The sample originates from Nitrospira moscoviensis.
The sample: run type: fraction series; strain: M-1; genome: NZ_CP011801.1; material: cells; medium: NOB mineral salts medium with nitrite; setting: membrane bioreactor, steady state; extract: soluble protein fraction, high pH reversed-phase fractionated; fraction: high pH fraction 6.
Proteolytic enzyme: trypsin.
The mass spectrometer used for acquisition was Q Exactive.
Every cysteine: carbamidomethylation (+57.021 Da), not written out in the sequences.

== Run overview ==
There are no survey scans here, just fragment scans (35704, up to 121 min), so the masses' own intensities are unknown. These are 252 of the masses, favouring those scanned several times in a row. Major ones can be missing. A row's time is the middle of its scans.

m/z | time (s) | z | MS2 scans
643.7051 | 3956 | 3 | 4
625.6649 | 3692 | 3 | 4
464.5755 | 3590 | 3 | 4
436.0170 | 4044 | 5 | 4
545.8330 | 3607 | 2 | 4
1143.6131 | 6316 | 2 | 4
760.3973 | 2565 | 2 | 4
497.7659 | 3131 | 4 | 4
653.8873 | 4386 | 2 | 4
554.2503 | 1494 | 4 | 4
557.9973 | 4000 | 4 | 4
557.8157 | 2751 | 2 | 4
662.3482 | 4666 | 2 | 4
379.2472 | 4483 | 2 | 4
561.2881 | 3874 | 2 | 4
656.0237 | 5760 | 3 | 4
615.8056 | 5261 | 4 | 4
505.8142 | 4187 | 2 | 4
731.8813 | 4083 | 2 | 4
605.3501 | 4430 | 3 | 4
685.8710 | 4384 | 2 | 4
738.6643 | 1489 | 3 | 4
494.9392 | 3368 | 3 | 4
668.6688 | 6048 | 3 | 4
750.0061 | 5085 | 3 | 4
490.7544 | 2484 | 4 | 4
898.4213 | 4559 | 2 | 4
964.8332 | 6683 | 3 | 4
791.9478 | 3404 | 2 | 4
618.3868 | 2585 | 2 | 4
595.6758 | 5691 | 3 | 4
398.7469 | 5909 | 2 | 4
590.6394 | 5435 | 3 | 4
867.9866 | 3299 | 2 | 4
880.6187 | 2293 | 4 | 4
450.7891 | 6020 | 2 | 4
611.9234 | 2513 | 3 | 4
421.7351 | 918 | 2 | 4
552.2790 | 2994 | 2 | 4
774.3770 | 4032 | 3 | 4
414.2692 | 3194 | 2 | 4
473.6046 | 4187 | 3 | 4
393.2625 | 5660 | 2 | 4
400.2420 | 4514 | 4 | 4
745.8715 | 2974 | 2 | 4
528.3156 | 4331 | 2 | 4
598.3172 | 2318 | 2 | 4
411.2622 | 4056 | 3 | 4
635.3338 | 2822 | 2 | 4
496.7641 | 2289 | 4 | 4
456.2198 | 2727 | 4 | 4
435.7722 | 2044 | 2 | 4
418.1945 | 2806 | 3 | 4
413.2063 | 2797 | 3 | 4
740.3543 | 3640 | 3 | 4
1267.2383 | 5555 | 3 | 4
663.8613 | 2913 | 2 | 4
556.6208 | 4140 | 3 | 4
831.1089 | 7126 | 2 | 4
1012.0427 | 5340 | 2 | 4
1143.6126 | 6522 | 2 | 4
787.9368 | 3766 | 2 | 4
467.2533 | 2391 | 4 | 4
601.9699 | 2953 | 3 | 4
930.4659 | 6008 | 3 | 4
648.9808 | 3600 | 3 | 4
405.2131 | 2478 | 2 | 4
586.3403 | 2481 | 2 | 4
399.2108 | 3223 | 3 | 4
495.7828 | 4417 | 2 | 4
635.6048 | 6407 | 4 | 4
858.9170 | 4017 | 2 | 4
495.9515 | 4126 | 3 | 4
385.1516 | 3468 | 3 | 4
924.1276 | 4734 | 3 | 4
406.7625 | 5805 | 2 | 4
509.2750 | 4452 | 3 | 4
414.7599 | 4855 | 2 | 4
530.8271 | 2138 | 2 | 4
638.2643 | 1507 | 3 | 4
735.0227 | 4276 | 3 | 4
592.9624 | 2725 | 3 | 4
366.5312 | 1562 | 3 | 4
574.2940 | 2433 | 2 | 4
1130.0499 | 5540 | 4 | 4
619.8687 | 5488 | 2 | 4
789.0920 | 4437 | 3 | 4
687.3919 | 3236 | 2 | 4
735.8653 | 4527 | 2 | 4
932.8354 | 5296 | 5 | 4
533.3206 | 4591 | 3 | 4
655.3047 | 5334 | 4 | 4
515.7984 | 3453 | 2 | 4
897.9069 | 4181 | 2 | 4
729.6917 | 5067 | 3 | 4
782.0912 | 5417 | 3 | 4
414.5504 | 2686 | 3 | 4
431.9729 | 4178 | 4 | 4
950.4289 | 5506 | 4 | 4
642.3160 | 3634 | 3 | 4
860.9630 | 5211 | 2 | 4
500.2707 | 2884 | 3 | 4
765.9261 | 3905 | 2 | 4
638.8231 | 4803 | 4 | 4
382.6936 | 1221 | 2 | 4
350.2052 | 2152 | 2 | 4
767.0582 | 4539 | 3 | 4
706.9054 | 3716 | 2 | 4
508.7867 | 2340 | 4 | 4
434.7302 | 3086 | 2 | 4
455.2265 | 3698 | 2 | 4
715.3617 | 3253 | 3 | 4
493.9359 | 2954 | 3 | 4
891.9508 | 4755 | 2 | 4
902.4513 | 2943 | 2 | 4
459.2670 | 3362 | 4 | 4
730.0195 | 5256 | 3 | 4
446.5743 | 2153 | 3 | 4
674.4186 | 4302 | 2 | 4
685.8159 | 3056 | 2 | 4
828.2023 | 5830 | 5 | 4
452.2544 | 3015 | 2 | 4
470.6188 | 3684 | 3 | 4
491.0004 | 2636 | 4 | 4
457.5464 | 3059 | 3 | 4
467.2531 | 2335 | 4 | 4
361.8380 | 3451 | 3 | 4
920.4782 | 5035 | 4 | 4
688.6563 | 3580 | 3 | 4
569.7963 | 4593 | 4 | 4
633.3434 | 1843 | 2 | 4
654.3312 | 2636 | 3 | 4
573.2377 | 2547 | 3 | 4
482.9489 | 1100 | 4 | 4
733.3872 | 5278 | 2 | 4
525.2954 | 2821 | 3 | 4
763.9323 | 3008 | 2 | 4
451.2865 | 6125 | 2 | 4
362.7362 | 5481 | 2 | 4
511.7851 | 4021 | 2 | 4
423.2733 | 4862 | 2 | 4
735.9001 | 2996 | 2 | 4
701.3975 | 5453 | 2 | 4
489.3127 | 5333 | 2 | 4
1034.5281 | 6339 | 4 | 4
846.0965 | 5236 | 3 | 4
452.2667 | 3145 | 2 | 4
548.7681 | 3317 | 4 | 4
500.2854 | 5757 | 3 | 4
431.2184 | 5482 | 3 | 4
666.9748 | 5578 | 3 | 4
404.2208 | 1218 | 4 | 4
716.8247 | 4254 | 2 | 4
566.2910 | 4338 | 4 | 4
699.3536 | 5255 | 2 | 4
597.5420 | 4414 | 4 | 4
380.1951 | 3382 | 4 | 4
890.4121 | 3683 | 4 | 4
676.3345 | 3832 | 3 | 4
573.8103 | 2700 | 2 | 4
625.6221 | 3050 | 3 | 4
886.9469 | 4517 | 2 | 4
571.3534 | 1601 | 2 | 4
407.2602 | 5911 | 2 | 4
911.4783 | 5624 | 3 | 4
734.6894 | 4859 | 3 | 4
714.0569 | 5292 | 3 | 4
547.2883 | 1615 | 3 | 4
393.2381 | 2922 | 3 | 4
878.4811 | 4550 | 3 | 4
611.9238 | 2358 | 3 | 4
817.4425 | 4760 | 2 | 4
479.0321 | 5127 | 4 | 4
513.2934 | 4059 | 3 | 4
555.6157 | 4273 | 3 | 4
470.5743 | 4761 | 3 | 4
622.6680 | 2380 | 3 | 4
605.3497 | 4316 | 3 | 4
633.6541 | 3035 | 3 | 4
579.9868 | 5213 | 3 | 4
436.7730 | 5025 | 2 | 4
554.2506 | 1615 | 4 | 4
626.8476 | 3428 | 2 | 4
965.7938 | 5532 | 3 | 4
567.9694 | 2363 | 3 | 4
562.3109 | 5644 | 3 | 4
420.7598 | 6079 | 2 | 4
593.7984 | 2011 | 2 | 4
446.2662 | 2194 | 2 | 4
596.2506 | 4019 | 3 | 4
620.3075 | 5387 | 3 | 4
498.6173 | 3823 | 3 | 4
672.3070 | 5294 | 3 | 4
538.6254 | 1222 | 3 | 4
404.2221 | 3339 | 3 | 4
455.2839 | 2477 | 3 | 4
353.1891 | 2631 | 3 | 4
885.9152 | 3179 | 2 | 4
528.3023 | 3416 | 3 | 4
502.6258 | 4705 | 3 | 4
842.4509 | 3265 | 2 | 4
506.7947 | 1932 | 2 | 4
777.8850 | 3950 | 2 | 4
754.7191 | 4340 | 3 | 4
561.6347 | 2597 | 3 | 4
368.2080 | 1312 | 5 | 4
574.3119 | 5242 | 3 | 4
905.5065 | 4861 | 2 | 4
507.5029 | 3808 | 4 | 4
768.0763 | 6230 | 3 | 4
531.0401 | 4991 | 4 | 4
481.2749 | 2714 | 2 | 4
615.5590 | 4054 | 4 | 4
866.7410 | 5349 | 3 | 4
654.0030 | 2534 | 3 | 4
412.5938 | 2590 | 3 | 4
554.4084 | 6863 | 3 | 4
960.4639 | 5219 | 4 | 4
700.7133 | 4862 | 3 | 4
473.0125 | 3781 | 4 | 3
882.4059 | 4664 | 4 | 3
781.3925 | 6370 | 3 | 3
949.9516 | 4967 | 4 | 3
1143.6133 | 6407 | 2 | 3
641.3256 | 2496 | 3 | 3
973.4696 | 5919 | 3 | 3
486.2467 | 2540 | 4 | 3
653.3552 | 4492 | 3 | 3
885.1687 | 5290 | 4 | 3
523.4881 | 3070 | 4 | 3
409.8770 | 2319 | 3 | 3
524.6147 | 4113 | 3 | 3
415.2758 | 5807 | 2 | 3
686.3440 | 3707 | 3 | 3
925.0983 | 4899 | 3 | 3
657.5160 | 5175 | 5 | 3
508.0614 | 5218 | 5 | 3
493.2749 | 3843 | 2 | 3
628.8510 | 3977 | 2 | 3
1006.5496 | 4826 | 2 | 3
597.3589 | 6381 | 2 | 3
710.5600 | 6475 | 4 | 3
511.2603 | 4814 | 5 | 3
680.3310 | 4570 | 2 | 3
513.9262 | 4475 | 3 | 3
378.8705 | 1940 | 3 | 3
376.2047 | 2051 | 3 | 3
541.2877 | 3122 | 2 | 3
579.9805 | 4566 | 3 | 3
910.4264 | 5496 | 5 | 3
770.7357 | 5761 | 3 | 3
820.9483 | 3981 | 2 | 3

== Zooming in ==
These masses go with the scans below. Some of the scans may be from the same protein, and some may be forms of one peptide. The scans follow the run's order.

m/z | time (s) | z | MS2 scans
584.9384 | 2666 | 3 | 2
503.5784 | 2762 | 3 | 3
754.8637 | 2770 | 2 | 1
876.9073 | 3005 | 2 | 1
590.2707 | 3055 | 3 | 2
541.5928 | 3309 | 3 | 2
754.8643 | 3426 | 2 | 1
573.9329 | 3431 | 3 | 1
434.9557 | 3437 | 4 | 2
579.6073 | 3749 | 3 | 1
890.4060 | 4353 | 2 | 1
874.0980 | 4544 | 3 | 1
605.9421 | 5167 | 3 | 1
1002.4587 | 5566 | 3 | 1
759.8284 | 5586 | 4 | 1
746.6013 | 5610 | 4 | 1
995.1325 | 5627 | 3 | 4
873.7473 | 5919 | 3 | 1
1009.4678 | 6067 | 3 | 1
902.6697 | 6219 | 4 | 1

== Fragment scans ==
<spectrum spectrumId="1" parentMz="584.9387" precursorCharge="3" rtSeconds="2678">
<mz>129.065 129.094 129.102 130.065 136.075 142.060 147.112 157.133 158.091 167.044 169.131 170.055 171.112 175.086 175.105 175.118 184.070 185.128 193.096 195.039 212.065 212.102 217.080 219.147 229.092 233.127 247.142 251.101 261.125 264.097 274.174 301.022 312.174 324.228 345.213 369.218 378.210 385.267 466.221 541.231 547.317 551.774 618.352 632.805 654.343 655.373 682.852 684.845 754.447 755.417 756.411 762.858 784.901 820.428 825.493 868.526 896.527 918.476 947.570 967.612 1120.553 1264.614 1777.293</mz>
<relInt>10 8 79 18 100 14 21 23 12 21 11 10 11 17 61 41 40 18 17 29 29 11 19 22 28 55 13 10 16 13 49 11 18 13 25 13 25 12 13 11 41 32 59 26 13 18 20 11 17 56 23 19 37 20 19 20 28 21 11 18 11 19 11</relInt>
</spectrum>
Top candidate: NNPYSGW(+15.99)YHAATTVR
Assignment confidence: 0.90
Identified fragments: Imm-Y (136.075); y1-NH3 (158.091); y1 (175.118); b2-NH3 (212.065); b2 (229.092); y7(2+) (378.210); y5 (547.317); y9-H2O(2+) (551.774); y6 (618.352); y11(2+) (632.805); y7 (755.417); y13(2+) (762.858); y8 (918.476); y9 (1120.553); y11 (1264.614)

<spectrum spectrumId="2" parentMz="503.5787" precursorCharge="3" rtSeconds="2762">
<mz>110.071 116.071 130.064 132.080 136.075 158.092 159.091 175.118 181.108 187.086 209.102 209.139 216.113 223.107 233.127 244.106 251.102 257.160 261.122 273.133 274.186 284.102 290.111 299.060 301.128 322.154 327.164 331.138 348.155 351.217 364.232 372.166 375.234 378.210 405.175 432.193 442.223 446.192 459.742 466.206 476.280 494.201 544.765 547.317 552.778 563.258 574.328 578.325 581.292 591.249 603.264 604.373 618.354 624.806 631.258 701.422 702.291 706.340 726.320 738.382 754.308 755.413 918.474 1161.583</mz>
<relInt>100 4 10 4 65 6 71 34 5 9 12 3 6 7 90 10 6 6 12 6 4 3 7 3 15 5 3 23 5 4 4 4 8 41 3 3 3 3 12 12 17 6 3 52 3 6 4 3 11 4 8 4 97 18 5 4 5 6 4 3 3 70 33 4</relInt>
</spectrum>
Against scan 1, this peptide measures about 244.08 Da lighter. Shared peaks include scan 1's y1, y5, y6, y7, y7(2+) and y8.
Top candidate: PYSGWYHAATTVR
Assignment confidence: 0.99
Identified fragments: Imm-H (110.071); Imm-Y (136.075); y1-NH3 (158.092); Imm-W (159.091); y1 (175.118); internal-HA-CO (181.108); internal-HA (209.102); internal-GW-CO (216.113); internal-YS-CO (223.107); a2 (233.127); internal-GW (244.106); internal-YS (251.102); y2-NH3 (257.160); b2 (261.122); internal-YH-CO (273.133); y2 (274.186); internal-YH (301.128); internal-SGW (331.138); b3 (348.155); internal-YHA (372.166); y3 (375.234); y7(2+) (378.210); b4 (405.175); b7(2+) (446.192); y8(2+) (459.742); y4 (476.280); internal-YSGW (494.201); y5 (547.317); y9(2+) (552.778); a5 (563.258); y10(2+) (581.292); b5 (591.249); y6 (618.354); y11(2+) (624.806); y12(2+) (706.340); y7-NH3 (738.382); y7 (755.413); y8 (918.474); y10 (1161.583)

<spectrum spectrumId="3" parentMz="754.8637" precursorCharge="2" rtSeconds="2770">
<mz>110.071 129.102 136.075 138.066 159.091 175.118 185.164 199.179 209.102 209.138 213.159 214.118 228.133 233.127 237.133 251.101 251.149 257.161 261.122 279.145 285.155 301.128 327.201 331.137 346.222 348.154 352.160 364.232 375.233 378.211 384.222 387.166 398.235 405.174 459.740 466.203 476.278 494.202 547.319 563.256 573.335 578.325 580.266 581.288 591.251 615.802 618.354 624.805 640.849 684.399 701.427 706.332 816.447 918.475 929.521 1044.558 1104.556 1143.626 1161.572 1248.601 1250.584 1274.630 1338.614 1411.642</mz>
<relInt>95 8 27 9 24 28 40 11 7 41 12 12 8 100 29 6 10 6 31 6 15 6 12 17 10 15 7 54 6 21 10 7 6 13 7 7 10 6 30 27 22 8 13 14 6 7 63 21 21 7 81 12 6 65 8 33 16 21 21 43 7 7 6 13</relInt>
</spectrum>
Same neutral mass as scan 2, in a different charge state and at about the same time. The peaks in common include that scan's y6, y7(2+), y8, y8(2+), y10, y10(2+), y11(2+) and y12(2+).
Top candidate: PYSGWYHAATTVR
Assignment confidence: 0.99
Identified fragments: Imm-H (110.071); Imm-Y (136.075); Imm-W (159.091); y1 (175.118); internal-HA (209.102); a2 (233.127); internal-YS (251.101); y2-NH3 (257.161); b2 (261.122); internal-YH (301.128); internal-SGW (331.137); b3 (348.154); y3 (375.233); y7(2+) (378.211); b4-H2O (387.166); b4 (405.174); y8(2+) (459.740); y4 (476.278); internal-YSGW (494.202); y5 (547.319); a5 (563.256); y10(2+) (581.288); b5 (591.251); y11-H2O(2+) (615.802); y6 (618.354); y11(2+) (624.805); y12(2+) (706.332); y8 (918.475); y9 (1104.556); y10 (1161.572); y11 (1248.601)

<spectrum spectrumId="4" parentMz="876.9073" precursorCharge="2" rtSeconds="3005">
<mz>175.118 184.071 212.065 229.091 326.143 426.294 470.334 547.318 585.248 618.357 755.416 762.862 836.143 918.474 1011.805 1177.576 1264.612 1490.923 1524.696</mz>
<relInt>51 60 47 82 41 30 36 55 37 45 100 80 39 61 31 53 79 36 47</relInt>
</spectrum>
The same neutral mass as scan 1, at another charge, but 5 min later. The peaks in common include that scan's b2, y1, y5, y6, y7, y8, y11 and y13(2+).
Top candidate: NNPYSGW(+15.99)YHAATTVR
Assignment confidence: 0.75
Identified fragments: y1 (175.118); b2-NH3 (212.065); b2 (229.091); b3 (326.143); y5 (547.318); y6 (618.357); y7 (755.416); y13(2+) (762.862); y8 (918.474); y10 (1177.576); y11 (1264.612); y13 (1524.696)

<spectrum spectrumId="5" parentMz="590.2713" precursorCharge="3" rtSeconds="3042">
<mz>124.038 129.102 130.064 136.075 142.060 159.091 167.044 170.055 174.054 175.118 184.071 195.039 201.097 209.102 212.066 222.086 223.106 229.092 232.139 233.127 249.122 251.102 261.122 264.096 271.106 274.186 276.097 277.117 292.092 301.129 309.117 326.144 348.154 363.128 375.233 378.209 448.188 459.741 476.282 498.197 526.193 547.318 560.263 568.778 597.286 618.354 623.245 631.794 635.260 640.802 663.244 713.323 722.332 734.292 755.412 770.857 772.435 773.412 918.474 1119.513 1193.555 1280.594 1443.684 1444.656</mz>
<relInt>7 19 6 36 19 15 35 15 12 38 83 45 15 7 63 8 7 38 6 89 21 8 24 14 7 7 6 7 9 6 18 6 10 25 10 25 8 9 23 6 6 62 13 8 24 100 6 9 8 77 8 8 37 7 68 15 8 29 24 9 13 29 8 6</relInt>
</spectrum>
Relative to scan 1, this peptide measures about 16.00 Da heavier. The peaks in common include that scan's b2, y1, y5, y6, y7, y7(2+) and y8. Shifted by that mass, divided by the ion's charge: that scan's y11 to 1280.594, y11(2+) to 640.802, y13(2+) to 770.857.
Top candidate: NNPYSGW(+31.99)YHAATTVR
Assignment confidence: 0.90
Identified fragments: Imm-Y (136.075); Imm-W (159.091); y1 (175.118); a2 (201.097); internal-HA (209.102); b2-NH3 (212.066); internal-YS-CO (223.106); b2 (229.092); internal-PY-CO (233.127); internal-YS (251.102); internal-PY (261.122); y2 (274.186); internal-GW(+31.99) (276.097); internal-YH (301.129); b3-NH3 (309.117); b3 (326.144); internal-PYS (348.154); internal-SGW(+31.99) (363.128); y3 (375.233); y7(2+) (378.209); y8(2+) (459.741); y4 (476.282); internal-YSGW(+31.99) (526.193); y5 (547.318); y9-NH3(2+) (560.263); y9(2+) (568.778); y10(2+) (597.286); y6 (618.354); internal-PYSGW(+31.99) (623.245); y11-H2O(2+) (631.794); y11(2+) (640.802); y12-H2O(2+) (713.323); y12(2+) (722.332); y7 (755.412); y13(2+) (770.857); y8 (918.474); y9-NH3 (1119.513); y10 (1193.555); y11 (1280.594)

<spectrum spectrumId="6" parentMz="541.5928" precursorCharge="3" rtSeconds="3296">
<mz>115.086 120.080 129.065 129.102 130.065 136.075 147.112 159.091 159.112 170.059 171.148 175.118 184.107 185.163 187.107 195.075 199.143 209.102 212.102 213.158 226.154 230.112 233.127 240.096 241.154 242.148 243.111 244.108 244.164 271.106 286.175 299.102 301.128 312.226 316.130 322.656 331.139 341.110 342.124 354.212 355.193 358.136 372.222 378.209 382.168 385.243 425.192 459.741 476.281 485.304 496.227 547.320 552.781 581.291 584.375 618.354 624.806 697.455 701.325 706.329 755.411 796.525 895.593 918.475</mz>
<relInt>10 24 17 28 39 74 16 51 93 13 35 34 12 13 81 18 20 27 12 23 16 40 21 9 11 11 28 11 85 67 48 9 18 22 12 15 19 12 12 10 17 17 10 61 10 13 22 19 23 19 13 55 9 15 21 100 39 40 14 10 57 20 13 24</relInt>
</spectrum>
Relative to scan 2, the neutral mass is about 114.04 Da heavier. Shared peaks include scan 2's y6, y7, y7(2+), y8, y8(2+), y9(2+), y10(2+) and y11(2+).
Top candidate: NPYSGWYHAATTVR
Assignment confidence: 0.99
Identified fragments: Imm-Y (136.075); Imm-W (159.091); y1 (175.118); a2 (184.107); b2-NH3 (195.075); b2 (212.102); internal-SGW (331.139); b3-NH3 (358.136); y7(2+) (378.209); y8(2+) (459.741); y4 (476.281); y5 (547.320); y9(2+) (552.781); y10(2+) (581.291); y6 (618.354); y11(2+) (624.806); y7 (755.411); y8 (918.475)

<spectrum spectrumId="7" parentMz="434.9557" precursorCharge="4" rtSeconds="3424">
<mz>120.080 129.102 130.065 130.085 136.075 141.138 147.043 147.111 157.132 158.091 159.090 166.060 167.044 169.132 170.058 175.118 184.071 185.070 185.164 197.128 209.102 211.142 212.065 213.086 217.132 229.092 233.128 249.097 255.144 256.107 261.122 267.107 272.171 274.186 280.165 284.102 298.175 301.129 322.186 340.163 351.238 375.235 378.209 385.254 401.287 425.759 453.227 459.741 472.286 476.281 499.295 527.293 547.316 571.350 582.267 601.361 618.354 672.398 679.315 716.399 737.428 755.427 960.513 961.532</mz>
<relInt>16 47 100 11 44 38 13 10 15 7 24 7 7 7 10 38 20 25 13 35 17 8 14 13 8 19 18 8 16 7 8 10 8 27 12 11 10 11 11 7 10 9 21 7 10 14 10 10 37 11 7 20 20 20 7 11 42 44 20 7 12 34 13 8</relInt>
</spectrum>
Against scan 1, the neutral mass is about 16.00 Da lighter. The peaks in common include scan 1's b2, y1, y5, y6 and y7(2+).
Top candidate: NNPYSGWYHAATTVR
Assignment confidence: 0.99
Identified fragments: Imm-Y (136.075); y1-NH3 (158.091); Imm-W (159.090); y1 (175.118); b2-NH3 (212.065); b2 (229.092); y2 (274.186); y3 (375.235); y7(2+) (378.209); y8(2+) (459.741); y4 (476.281); y5 (547.316); y6 (618.354)

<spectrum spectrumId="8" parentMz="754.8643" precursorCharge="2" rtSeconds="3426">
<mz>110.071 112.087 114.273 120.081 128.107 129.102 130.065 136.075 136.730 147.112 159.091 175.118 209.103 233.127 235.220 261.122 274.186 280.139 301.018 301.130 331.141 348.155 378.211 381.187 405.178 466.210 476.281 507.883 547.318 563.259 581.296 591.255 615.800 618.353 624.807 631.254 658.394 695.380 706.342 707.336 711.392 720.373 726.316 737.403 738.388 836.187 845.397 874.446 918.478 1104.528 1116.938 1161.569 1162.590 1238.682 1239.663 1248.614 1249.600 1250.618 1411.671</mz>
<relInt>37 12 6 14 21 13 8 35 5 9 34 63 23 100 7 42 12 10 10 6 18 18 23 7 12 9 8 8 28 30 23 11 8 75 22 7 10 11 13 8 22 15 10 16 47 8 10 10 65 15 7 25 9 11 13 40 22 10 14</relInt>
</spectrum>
The same neutral mass as scan 2, at another charge, but 11 min later. Recurring here: that scan's y5, y6, y7(2+), y8, y10, y10(2+), y11(2+) and y12(2+).
Top candidate: PYSGWYHAATTVR
Assignment confidence: 0.99
Identified fragments: Imm-H (110.071); Imm-R-NH3 (112.087); Imm-Y (136.075); Imm-W (159.091); y1 (175.118); internal-HA (209.103); a2 (233.127); b2 (261.122); y2 (274.186); internal-HAA (280.139); internal-YH (301.130); internal-SGW (331.141); b3 (348.155); y7(2+) (378.211); internal-HAAT (381.187); b4 (405.178); y4 (476.281); y5 (547.318); a5 (563.259); y10(2+) (581.296); b5 (591.255); y11-H2O(2+) (615.800); y6 (618.353); y11(2+) (624.807); y12(2+) (706.342); y7-H2O (737.403); y7-NH3 (738.388); y8 (918.478); y10 (1161.569); y11 (1248.614); y12 (1411.671)

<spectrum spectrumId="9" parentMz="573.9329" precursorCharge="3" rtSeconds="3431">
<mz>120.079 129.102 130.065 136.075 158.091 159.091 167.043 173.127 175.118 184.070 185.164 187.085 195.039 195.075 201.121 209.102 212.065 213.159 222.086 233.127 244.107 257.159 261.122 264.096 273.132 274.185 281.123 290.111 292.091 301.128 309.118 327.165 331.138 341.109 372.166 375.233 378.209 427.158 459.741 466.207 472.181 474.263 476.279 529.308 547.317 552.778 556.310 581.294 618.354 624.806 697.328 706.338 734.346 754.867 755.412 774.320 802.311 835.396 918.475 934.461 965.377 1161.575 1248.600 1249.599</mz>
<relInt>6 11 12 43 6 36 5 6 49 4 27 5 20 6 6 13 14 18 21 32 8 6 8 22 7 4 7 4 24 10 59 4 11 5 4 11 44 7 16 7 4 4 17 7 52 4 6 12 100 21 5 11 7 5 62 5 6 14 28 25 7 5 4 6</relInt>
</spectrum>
Top candidate: N(-17.03)NPYSGWYHAATTVR
Assignment confidence: 0.35
Alternatives: NN(-17.03)PYSGWYHAATTVR (confidence 0.35)
Localization is not certain.
Identified fragments (top candidate): Imm-Y (136.075); y1-NH3 (158.091); Imm-W (159.091); internal-TV-CO (173.127); y1 (175.118); a2 (184.070); b2-NH3 (195.039); internal-TV (201.121); internal-HA (209.102); b2 (212.065); internal-PY-CO (233.127); internal-GW (244.107); y2-NH3 (257.159); internal-PY (261.122); internal-YH-CO (273.132); y2 (274.185); a3 (281.123); b3-NH3 (292.091); internal-YH (301.128); b3 (309.118); internal-SGW (331.138); internal-YHA (372.166); y3 (375.233); y7(2+) (378.209); y8(2+) (459.741); b4 (472.181); y4 (476.279); y5-H2O (529.308); y5 (547.317); y9(2+) (552.778); y10(2+) (581.294); y6 (618.354); y11(2+) (624.806); y12-H2O(2+) (697.328); y12(2+) (706.338); y13(2+) (754.867); y7 (755.412); a7 (774.320); b7 (802.311); y8 (918.475); b8 (965.377); y10 (1161.575); y11 (1248.600); y11 iso1 (1249.599)

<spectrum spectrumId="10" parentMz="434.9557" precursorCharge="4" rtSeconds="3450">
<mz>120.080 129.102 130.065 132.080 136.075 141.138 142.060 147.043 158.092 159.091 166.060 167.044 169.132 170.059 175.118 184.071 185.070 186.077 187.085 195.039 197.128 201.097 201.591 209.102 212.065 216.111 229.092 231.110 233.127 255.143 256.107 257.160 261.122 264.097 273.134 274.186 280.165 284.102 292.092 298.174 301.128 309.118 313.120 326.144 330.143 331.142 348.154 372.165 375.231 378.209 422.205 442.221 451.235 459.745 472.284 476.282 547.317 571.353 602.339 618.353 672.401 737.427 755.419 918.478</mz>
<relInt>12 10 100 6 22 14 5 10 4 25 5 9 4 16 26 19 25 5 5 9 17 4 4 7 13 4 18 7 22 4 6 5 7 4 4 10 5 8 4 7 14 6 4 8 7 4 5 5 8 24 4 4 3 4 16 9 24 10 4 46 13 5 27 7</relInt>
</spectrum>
The same precursor as scan 7 and at about the same time. The peaks in common include scan 7's y1, y2, y3, y4, y5, y6, y7(2+) and y8(2+).
Top candidate: NNPYSGWYHAATTVR
Assignment confidence: 0.99
Identified fragments: Imm-Y (136.075); y1-NH3 (158.092); Imm-W (159.091); y1 (175.118); a2 (201.097); b2-NH3 (212.065); b2 (229.092); y2-NH3 (257.160); y2 (274.186); b3-NH3 (309.118); b3 (326.144); internal-PYS-H2O (330.143); internal-PYS (348.154); internal-YHA (372.165); y3 (375.231); y7(2+) (378.209); y8(2+) (459.745); y4 (476.282); y5 (547.317); y6 (618.353); y8 (918.478)

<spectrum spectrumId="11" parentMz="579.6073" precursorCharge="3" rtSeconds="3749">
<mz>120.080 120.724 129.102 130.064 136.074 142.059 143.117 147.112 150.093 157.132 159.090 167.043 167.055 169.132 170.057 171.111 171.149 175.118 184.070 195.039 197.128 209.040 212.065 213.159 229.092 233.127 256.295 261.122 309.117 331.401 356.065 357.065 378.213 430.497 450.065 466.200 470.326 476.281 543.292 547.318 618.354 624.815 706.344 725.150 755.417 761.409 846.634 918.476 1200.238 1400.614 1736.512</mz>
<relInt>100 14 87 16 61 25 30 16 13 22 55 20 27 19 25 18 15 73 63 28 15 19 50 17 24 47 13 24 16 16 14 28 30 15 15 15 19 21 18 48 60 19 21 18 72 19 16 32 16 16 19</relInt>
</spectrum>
Same neutral mass as scan 7, at another charge, but 5 min later. Shared peaks include that scan's b2, y1, y4, y5, y6 and y7(2+).
Top candidate: NNPYSGWYHAATTVR
Assignment confidence: 0.99
Identified fragments: Imm-Y (136.074); Imm-W (159.090); y1 (175.118); b2-NH3 (212.065); b2 (229.092); b3-NH3 (309.117); y7(2+) (378.213); y4 (476.281); y5 (547.318); y6 (618.354); y11(2+) (624.815); y12(2+) (706.344); y7 (755.417); y8 (918.476)

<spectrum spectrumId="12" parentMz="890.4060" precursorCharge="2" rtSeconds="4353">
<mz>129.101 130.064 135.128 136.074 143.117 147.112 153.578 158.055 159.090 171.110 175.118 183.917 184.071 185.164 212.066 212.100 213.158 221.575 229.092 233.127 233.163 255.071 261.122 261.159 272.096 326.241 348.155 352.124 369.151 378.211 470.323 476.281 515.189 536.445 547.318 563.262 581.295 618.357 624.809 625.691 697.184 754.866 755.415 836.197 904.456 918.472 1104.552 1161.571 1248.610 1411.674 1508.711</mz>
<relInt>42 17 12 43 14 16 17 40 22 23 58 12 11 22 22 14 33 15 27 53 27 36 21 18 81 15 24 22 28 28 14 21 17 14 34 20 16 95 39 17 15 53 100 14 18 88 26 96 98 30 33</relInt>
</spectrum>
Compared with scan 11, the neutral mass is about 43.00 Da heavier. Shared peaks include scan 11's y1, y4, y5, y6, y7, y7(2+), y8 and y11(2+). Shifted by that mass: that scan's b2 to 272.096.
Top candidate: (+43.01)-NNPYSGWYHAATTVR
Assignment confidence: 0.85
Identified fragments: a1 (130.064); Imm-Y (136.074); b1 (158.055); Imm-W (159.090); y1 (175.118); internal-NP (212.100); internal-PY-CO (233.127); b2-NH3 (255.071); internal-PY (261.122); b2 (272.096); internal-PYS (348.155); b3-NH3 (352.124); b3 (369.151); y7(2+) (378.211); y4 (476.281); b4-NH3 (515.189); y5 (547.318); y10(2+) (581.295); y6 (618.357); y11(2+) (624.809); y13(2+) (754.866); y7 (755.415); y8 (918.472); y9 (1104.552); y10 (1161.571); y11 (1248.610); y12 (1411.674); y13 (1508.711)

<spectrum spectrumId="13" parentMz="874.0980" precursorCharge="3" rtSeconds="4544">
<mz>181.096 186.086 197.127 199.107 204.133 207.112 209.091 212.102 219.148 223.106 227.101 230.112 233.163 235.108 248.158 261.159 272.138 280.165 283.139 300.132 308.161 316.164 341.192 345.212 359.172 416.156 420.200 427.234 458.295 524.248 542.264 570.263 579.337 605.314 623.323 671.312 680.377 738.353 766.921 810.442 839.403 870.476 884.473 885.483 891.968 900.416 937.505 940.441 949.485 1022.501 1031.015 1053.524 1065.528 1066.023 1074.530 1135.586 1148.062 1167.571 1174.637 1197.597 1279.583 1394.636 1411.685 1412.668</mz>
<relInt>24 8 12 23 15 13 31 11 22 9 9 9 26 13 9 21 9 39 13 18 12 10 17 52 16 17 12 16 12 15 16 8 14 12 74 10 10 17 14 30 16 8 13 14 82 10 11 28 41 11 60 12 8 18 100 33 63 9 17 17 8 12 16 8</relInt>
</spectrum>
Top candidate: EPVFSYDYSIQRPTWATPHGLR
Assignment confidence: 0.99
Identified fragments: internal-PV (197.127); a2 (199.107); internal-FS-CO (207.112); b2-H2O (209.091); b2 (227.101); internal-FS (235.108); b3-H2O (308.161); internal-TWA (359.172); b5-H2O (542.264); y5 (579.337); y6 (680.377); y13(2+) (766.921); y14(2+) (810.442); y15(2+) (891.968); y8 (937.505); y16(2+) (949.485); y17-NH3(2+) (1022.501); y17(2+) (1031.015); y18-H2O(2+) (1065.528); y18-NH3(2+) (1066.023); y18(2+) (1074.530); y10 (1135.586); y19(2+) (1148.062); y20(2+) (1197.597)

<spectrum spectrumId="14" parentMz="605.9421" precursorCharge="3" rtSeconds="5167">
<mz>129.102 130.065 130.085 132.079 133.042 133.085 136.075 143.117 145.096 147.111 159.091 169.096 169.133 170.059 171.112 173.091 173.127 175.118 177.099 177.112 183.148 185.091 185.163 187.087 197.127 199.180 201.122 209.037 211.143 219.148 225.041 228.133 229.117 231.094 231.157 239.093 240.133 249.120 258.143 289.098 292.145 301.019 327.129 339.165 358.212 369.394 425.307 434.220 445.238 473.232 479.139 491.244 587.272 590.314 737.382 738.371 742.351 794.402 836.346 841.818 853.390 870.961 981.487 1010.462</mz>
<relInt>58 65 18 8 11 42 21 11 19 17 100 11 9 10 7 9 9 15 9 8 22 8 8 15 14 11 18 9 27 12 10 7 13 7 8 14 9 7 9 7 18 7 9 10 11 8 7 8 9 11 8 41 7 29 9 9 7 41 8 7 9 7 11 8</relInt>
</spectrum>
Top candidate: PLFSCCAWGFVGGTEK
Assignment confidence: 0.99
Identified fragments: y1-H2O (129.102); y1-NH3 (130.085); Imm-C(cam) (133.042); y1 (147.111); Imm-W (159.091); a2 (183.148); b2 (211.143); y2-H2O (258.143); b3 (358.212); y4 (434.220); b4 (445.238); y5-H2O (473.232); internal-SCCA (479.139); y5 (491.244); b5-H2O (587.272); y6 (590.314); y7 (737.382); y8 (794.402); b7 (836.346)

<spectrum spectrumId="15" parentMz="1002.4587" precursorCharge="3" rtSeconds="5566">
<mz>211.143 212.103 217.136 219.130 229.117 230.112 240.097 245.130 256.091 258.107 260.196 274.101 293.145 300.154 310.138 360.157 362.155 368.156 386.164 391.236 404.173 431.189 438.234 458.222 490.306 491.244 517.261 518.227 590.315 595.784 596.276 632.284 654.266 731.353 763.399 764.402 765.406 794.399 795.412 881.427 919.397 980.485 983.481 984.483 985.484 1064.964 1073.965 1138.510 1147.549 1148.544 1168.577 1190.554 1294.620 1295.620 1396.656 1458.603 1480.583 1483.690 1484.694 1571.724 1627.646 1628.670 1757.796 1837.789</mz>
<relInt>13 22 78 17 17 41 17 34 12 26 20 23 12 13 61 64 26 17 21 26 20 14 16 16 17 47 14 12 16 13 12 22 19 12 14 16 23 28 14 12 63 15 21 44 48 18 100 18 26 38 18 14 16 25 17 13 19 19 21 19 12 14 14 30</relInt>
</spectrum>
Top candidate: unknown

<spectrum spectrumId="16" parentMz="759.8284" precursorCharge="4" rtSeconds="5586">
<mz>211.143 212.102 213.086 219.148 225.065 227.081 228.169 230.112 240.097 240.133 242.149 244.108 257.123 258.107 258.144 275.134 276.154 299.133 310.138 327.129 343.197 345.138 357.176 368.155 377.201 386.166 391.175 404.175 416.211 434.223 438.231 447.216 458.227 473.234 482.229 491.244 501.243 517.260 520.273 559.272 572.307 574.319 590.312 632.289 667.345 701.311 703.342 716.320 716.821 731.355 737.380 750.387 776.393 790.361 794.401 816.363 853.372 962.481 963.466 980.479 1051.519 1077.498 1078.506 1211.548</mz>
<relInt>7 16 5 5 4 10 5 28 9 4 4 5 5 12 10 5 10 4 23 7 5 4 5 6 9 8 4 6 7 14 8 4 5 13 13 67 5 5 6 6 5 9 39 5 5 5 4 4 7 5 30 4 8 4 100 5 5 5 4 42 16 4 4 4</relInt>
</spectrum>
Against scan 14, this peptide measures about 1220.48 Da heavier. The peaks in common include scan 14's y4, y5, y6, y7 and y8.
Top candidate: SSTQLDVKPPDPLFSCCAWGFVGGTEK, carrying an iron(III) ion in place of three protons (+52.911 Da) at an undetermined site
Assignment confidence: 0.90
Identified fragments: internal-PL (211.143); internal-TQ-H2O (212.102); internal-VK (228.169); internal-TQ (230.112); internal-QL (242.149); internal-WG (244.108); b3-H2O (258.107); y2-H2O (258.144); y2 (276.154); internal-TQL (343.197); internal-GGTE (345.138); internal-QLD (357.176); y3 (377.201); b4-H2O (386.166); internal-WGF (391.175); b4 (404.175); y4-H2O (416.211); y4 (434.223); y5-H2O (473.234); y9-NH3(2+) (482.229); y5 (491.244); b5 (517.260); y6-H2O (572.307); y6 (590.312); b6 (632.289); b13(2+) (716.320); b7 (731.355); y7 (737.380); y8-H2O (776.393); y8 (794.401); y9 (980.479); y10 (1051.519); y11 (1211.548)

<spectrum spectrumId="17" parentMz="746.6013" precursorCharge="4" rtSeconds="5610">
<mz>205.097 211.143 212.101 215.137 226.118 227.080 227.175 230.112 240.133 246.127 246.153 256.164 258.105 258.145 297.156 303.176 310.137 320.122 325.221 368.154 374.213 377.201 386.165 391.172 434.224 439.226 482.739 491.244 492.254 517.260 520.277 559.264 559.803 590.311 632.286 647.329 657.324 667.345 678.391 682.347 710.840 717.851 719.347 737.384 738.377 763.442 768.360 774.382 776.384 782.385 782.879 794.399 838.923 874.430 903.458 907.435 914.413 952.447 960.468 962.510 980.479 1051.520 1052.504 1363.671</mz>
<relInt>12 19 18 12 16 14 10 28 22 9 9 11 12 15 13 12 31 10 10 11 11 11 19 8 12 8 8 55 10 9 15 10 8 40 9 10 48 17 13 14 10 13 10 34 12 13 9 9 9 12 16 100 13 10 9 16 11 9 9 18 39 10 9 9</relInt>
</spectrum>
Relative to scan 16, the neutral mass is about 52.91 Da lighter. Recurring here: scan 16's y3, y4, y5, y6, y7, y8, y9 and y10.
Top candidate: SSTQLDVKPPDPLFSCCAWGFVGGTEK
Assignment confidence: 0.90
Identified fragments: y5(2+) (246.127); b3-H2O (258.105); y2-H2O (258.145); internal-PPD (310.137); internal-VKP (325.221); y3 (377.201); b4-H2O (386.165); internal-WGF (391.172); y4 (434.224); y5 (491.244); b5 (517.260); internal-PPDPL (520.277); y6 (590.311); b6 (632.286); internal-PDPLFS (657.324); internal-PPDPLF (667.345); y7 (737.384); y8-H2O (776.384); y8 (794.399); y9 (980.479); y10 (1051.520)

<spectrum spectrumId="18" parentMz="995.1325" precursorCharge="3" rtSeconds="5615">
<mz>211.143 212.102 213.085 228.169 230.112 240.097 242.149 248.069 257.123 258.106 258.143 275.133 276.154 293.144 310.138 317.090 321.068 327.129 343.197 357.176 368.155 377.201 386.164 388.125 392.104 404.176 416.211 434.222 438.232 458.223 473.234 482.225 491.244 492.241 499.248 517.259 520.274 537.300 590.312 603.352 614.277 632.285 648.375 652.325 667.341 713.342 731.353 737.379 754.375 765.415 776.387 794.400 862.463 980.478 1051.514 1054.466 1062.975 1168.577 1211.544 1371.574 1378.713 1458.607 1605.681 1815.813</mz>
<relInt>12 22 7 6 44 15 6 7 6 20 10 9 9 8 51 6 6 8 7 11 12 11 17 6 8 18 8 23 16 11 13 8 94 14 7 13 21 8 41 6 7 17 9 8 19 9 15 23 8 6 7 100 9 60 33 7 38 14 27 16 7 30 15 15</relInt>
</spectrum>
The same neutral mass as scan 17, in a different charge state and at about the same time. Recurring here: that scan's y3, y4, y5, y6, y7, y8, y9 and y10.
Top candidate: SSTQLDVKPPDPLFSCCAWGFVGGTEK
Assignment confidence: 0.99
Identified fragments: internal-PL (211.143); internal-TQ-H2O (212.102); internal-PD (213.085); internal-VK (228.169); internal-TQ (230.112); internal-QL (242.149); internal-SC (248.069); b3-H2O (258.106); y2-H2O (258.143); y2 (276.154); internal-PPD (310.138); internal-CC (321.068); internal-TQL (343.197); internal-QLD (357.176); y3 (377.201); b4-H2O (386.164); internal-CCA (392.104); b4 (404.176); y4-H2O (416.211); y4 (434.222); internal-KPPD (438.232); internal-TQLD (458.223); y5-H2O (473.234); y9-NH3(2+) (482.225); y5 (491.244); b5-H2O (499.248); b5 (517.259); internal-PPDPL (520.274); y6 (590.312); b6-H2O (614.277); b6 (632.285); internal-PPDPLF (667.341); b7-H2O (713.342); b7 (731.353); y7 (737.379); y8-H2O (776.387); y8 (794.400); y9 (980.478); y10 (1051.514); y19-NH3(2+) (1054.466); y19(2+) (1062.975); b11 (1168.577); y11 (1211.544); y12 (1371.574); b13 (1378.713); y13 (1458.607); y14 (1605.681); y16 (1815.813)

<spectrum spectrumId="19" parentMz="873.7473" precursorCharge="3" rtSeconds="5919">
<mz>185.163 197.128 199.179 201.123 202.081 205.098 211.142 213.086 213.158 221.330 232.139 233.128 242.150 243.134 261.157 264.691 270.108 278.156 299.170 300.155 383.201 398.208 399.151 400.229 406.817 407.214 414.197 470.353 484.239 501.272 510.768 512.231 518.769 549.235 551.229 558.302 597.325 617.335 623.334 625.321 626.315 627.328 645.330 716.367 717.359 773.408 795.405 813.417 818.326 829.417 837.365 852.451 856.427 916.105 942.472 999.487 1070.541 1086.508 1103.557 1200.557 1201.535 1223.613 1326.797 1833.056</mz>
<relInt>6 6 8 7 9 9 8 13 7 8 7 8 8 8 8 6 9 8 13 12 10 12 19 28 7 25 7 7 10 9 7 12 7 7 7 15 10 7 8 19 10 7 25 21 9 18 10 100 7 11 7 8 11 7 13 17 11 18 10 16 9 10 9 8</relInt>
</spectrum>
Top candidate: PDGELLFGIQYWNSGEPASGTPAGR
Assignment confidence: 0.99
Identified fragments: internal-NS (202.081); internal-FG (205.098); b2 (213.086); y2 (232.139); internal-IQ (242.150); internal-EL (243.134); internal-LF (261.157); b3 (270.108); internal-GIQ (299.170); internal-GEL (300.155); y4-NH3 (383.201); y9-H2O(2+) (398.208); b4 (399.151); y4 (400.229); y9(2+) (407.214); internal-PASGT (414.197); a5 (484.239); y5 (501.272); b5 (512.231); y6 (558.302); a6 (597.325); b6 (625.321); y7-H2O (627.328); y7 (645.330); y8 (716.367); y9-H2O (795.405); y9 (813.417); b8 (829.417); y10 (942.472); y11 (999.487); b10 (1070.541); y12 (1086.508); y13 (1200.557)

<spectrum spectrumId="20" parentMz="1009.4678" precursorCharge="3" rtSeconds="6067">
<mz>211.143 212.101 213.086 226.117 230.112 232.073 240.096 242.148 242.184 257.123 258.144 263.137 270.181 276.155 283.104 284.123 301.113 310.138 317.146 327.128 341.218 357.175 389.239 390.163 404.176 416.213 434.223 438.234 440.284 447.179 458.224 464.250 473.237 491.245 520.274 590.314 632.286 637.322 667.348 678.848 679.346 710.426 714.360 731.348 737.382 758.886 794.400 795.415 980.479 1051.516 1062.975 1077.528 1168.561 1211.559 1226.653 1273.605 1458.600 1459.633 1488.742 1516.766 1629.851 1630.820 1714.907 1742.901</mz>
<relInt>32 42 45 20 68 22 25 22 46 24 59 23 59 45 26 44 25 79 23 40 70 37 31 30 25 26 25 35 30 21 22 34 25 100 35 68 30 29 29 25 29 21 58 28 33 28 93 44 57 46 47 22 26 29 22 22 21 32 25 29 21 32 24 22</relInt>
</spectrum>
Top candidate: no peptide assigned

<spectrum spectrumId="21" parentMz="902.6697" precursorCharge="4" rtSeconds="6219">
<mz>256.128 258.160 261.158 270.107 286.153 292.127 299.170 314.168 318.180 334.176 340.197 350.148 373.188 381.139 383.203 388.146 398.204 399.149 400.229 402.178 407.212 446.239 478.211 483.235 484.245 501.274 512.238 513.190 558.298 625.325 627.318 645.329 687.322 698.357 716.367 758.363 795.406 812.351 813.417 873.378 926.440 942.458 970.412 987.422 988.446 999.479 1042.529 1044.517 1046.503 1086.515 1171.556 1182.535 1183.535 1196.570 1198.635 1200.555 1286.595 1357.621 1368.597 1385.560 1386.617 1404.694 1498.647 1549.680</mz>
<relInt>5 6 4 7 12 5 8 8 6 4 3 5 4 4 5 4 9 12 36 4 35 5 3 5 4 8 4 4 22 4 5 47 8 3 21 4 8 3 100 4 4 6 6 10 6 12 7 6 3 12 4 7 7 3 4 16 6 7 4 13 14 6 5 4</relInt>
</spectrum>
Top candidate: VWSQWADNPDGELLFGIQYWNSGEPASGTPAGR selected as M+2
Assignment confidence: 0.98
Identified fragments: internal-PAS (256.128); a2 (258.160); internal-LF (261.158); internal-PDG (270.107); b2 (286.153); internal-QY (292.127); internal-GIQ (299.170); y7-H2O(2+) (314.168); internal-LFG (318.180); internal-YW (350.148); b3 (373.188); y4-NH3 (383.203); internal-NSGE (388.146); y9-H2O(2+) (398.204); internal-PDGE (399.149); y4 (400.229); internal-WSQ (402.178); y9(2+) (407.212); internal-FGIQ (446.239); b4-H2O (483.235); y5-NH3 (484.245); y5 (501.274); y6 (558.298); y7-H2O (627.318); y7 (645.329); b5 (687.322); y8-H2O (698.357); y8 (716.367); b6 (758.363); y9-H2O (795.406); y9 (813.417); b7 (873.378); y10 (942.458); b8-NH3 (970.412); b8 (987.422); y11 (999.479); y12 (1086.515); y13-H2O (1182.535); y13-NH3 (1183.535); y13 (1200.555); b12 (1385.560); y14 (1386.617); b13 (1498.647); y15 (1549.680)

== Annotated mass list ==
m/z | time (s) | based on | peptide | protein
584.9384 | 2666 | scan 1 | NNPYSGW(+15.99)YHAATTVR | Uncharacterized protein (A0A0K2GIT2)
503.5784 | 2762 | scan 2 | PYSGWYHAATTVR | Uncharacterized protein (A0A0K2GIT2)
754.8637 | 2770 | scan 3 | PYSGWYHAATTVR | Uncharacterized protein (A0A0K2GIT2)
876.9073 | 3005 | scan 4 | NNPYSGW(+15.99)YHAATTVR (uncertain) | Uncharacterized protein (A0A0K2GIT2), if the peptide is right
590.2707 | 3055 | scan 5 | NNPYSGW(+31.99)YHAATTVR | Uncharacterized protein (A0A0K2GIT2)
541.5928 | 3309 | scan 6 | NPYSGWYHAATTVR | Uncharacterized protein (A0A0K2GIT2)
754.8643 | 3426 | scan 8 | PYSGWYHAATTVR | Uncharacterized protein (A0A0K2GIT2)
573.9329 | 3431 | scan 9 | N(-17.03)NPYSGWYHAATTVR (only a guess) | Uncharacterized protein (A0A0K2GIT2), if the peptide is right
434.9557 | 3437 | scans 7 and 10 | NNPYSGWYHAATTVR | Uncharacterized protein (A0A0K2GIT2)
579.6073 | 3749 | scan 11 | NNPYSGWYHAATTVR | Uncharacterized protein (A0A0K2GIT2)
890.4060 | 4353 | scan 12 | (+43.01)-NNPYSGWYHAATTVR | Uncharacterized protein (A0A0K2GIT2)
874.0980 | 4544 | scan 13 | EPVFSYDYSIQRPTWATPHGLR | Uncharacterized protein (A0A0K2G9K5)
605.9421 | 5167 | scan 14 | PLFSCCAWGFVGGTEK | Uncharacterized protein (A0A0K2GIT2)
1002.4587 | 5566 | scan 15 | not assigned | -
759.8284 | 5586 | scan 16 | SSTQLDVKPPDPLFSCCAWGFVGGTEK + an iron(III) ion in place of three protons (+52.911 Da) (site open) | Uncharacterized protein (A0A0K2GIT2)
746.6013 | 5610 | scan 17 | SSTQLDVKPPDPLFSCCAWGFVGGTEK | Uncharacterized protein (A0A0K2GIT2)
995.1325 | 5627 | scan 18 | SSTQLDVKPPDPLFSCCAWGFVGGTEK | Uncharacterized protein (A0A0K2GIT2)
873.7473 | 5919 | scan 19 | PDGELLFGIQYWNSGEPASGTPAGR | Uncharacterized protein (A0A0K2GIT2)
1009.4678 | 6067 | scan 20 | not assigned | -
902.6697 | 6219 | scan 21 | VWSQWADNPDGELLFGIQYWNSGEPASGTPAGR selected as M+2 | Uncharacterized protein (A0A0K2GIT2)

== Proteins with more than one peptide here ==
- Scans 1, 2, 3, 5, 6, 7, 8, 10, 11, 12, 14, 16, 17, 18, 19 and 21: 7 peptides of Uncharacterized protein (NITMOv2_4476, A0A0K2GIT2). These scans cover residues 57-131 of its 169 residues. Scans 4 and 9 may belong here too.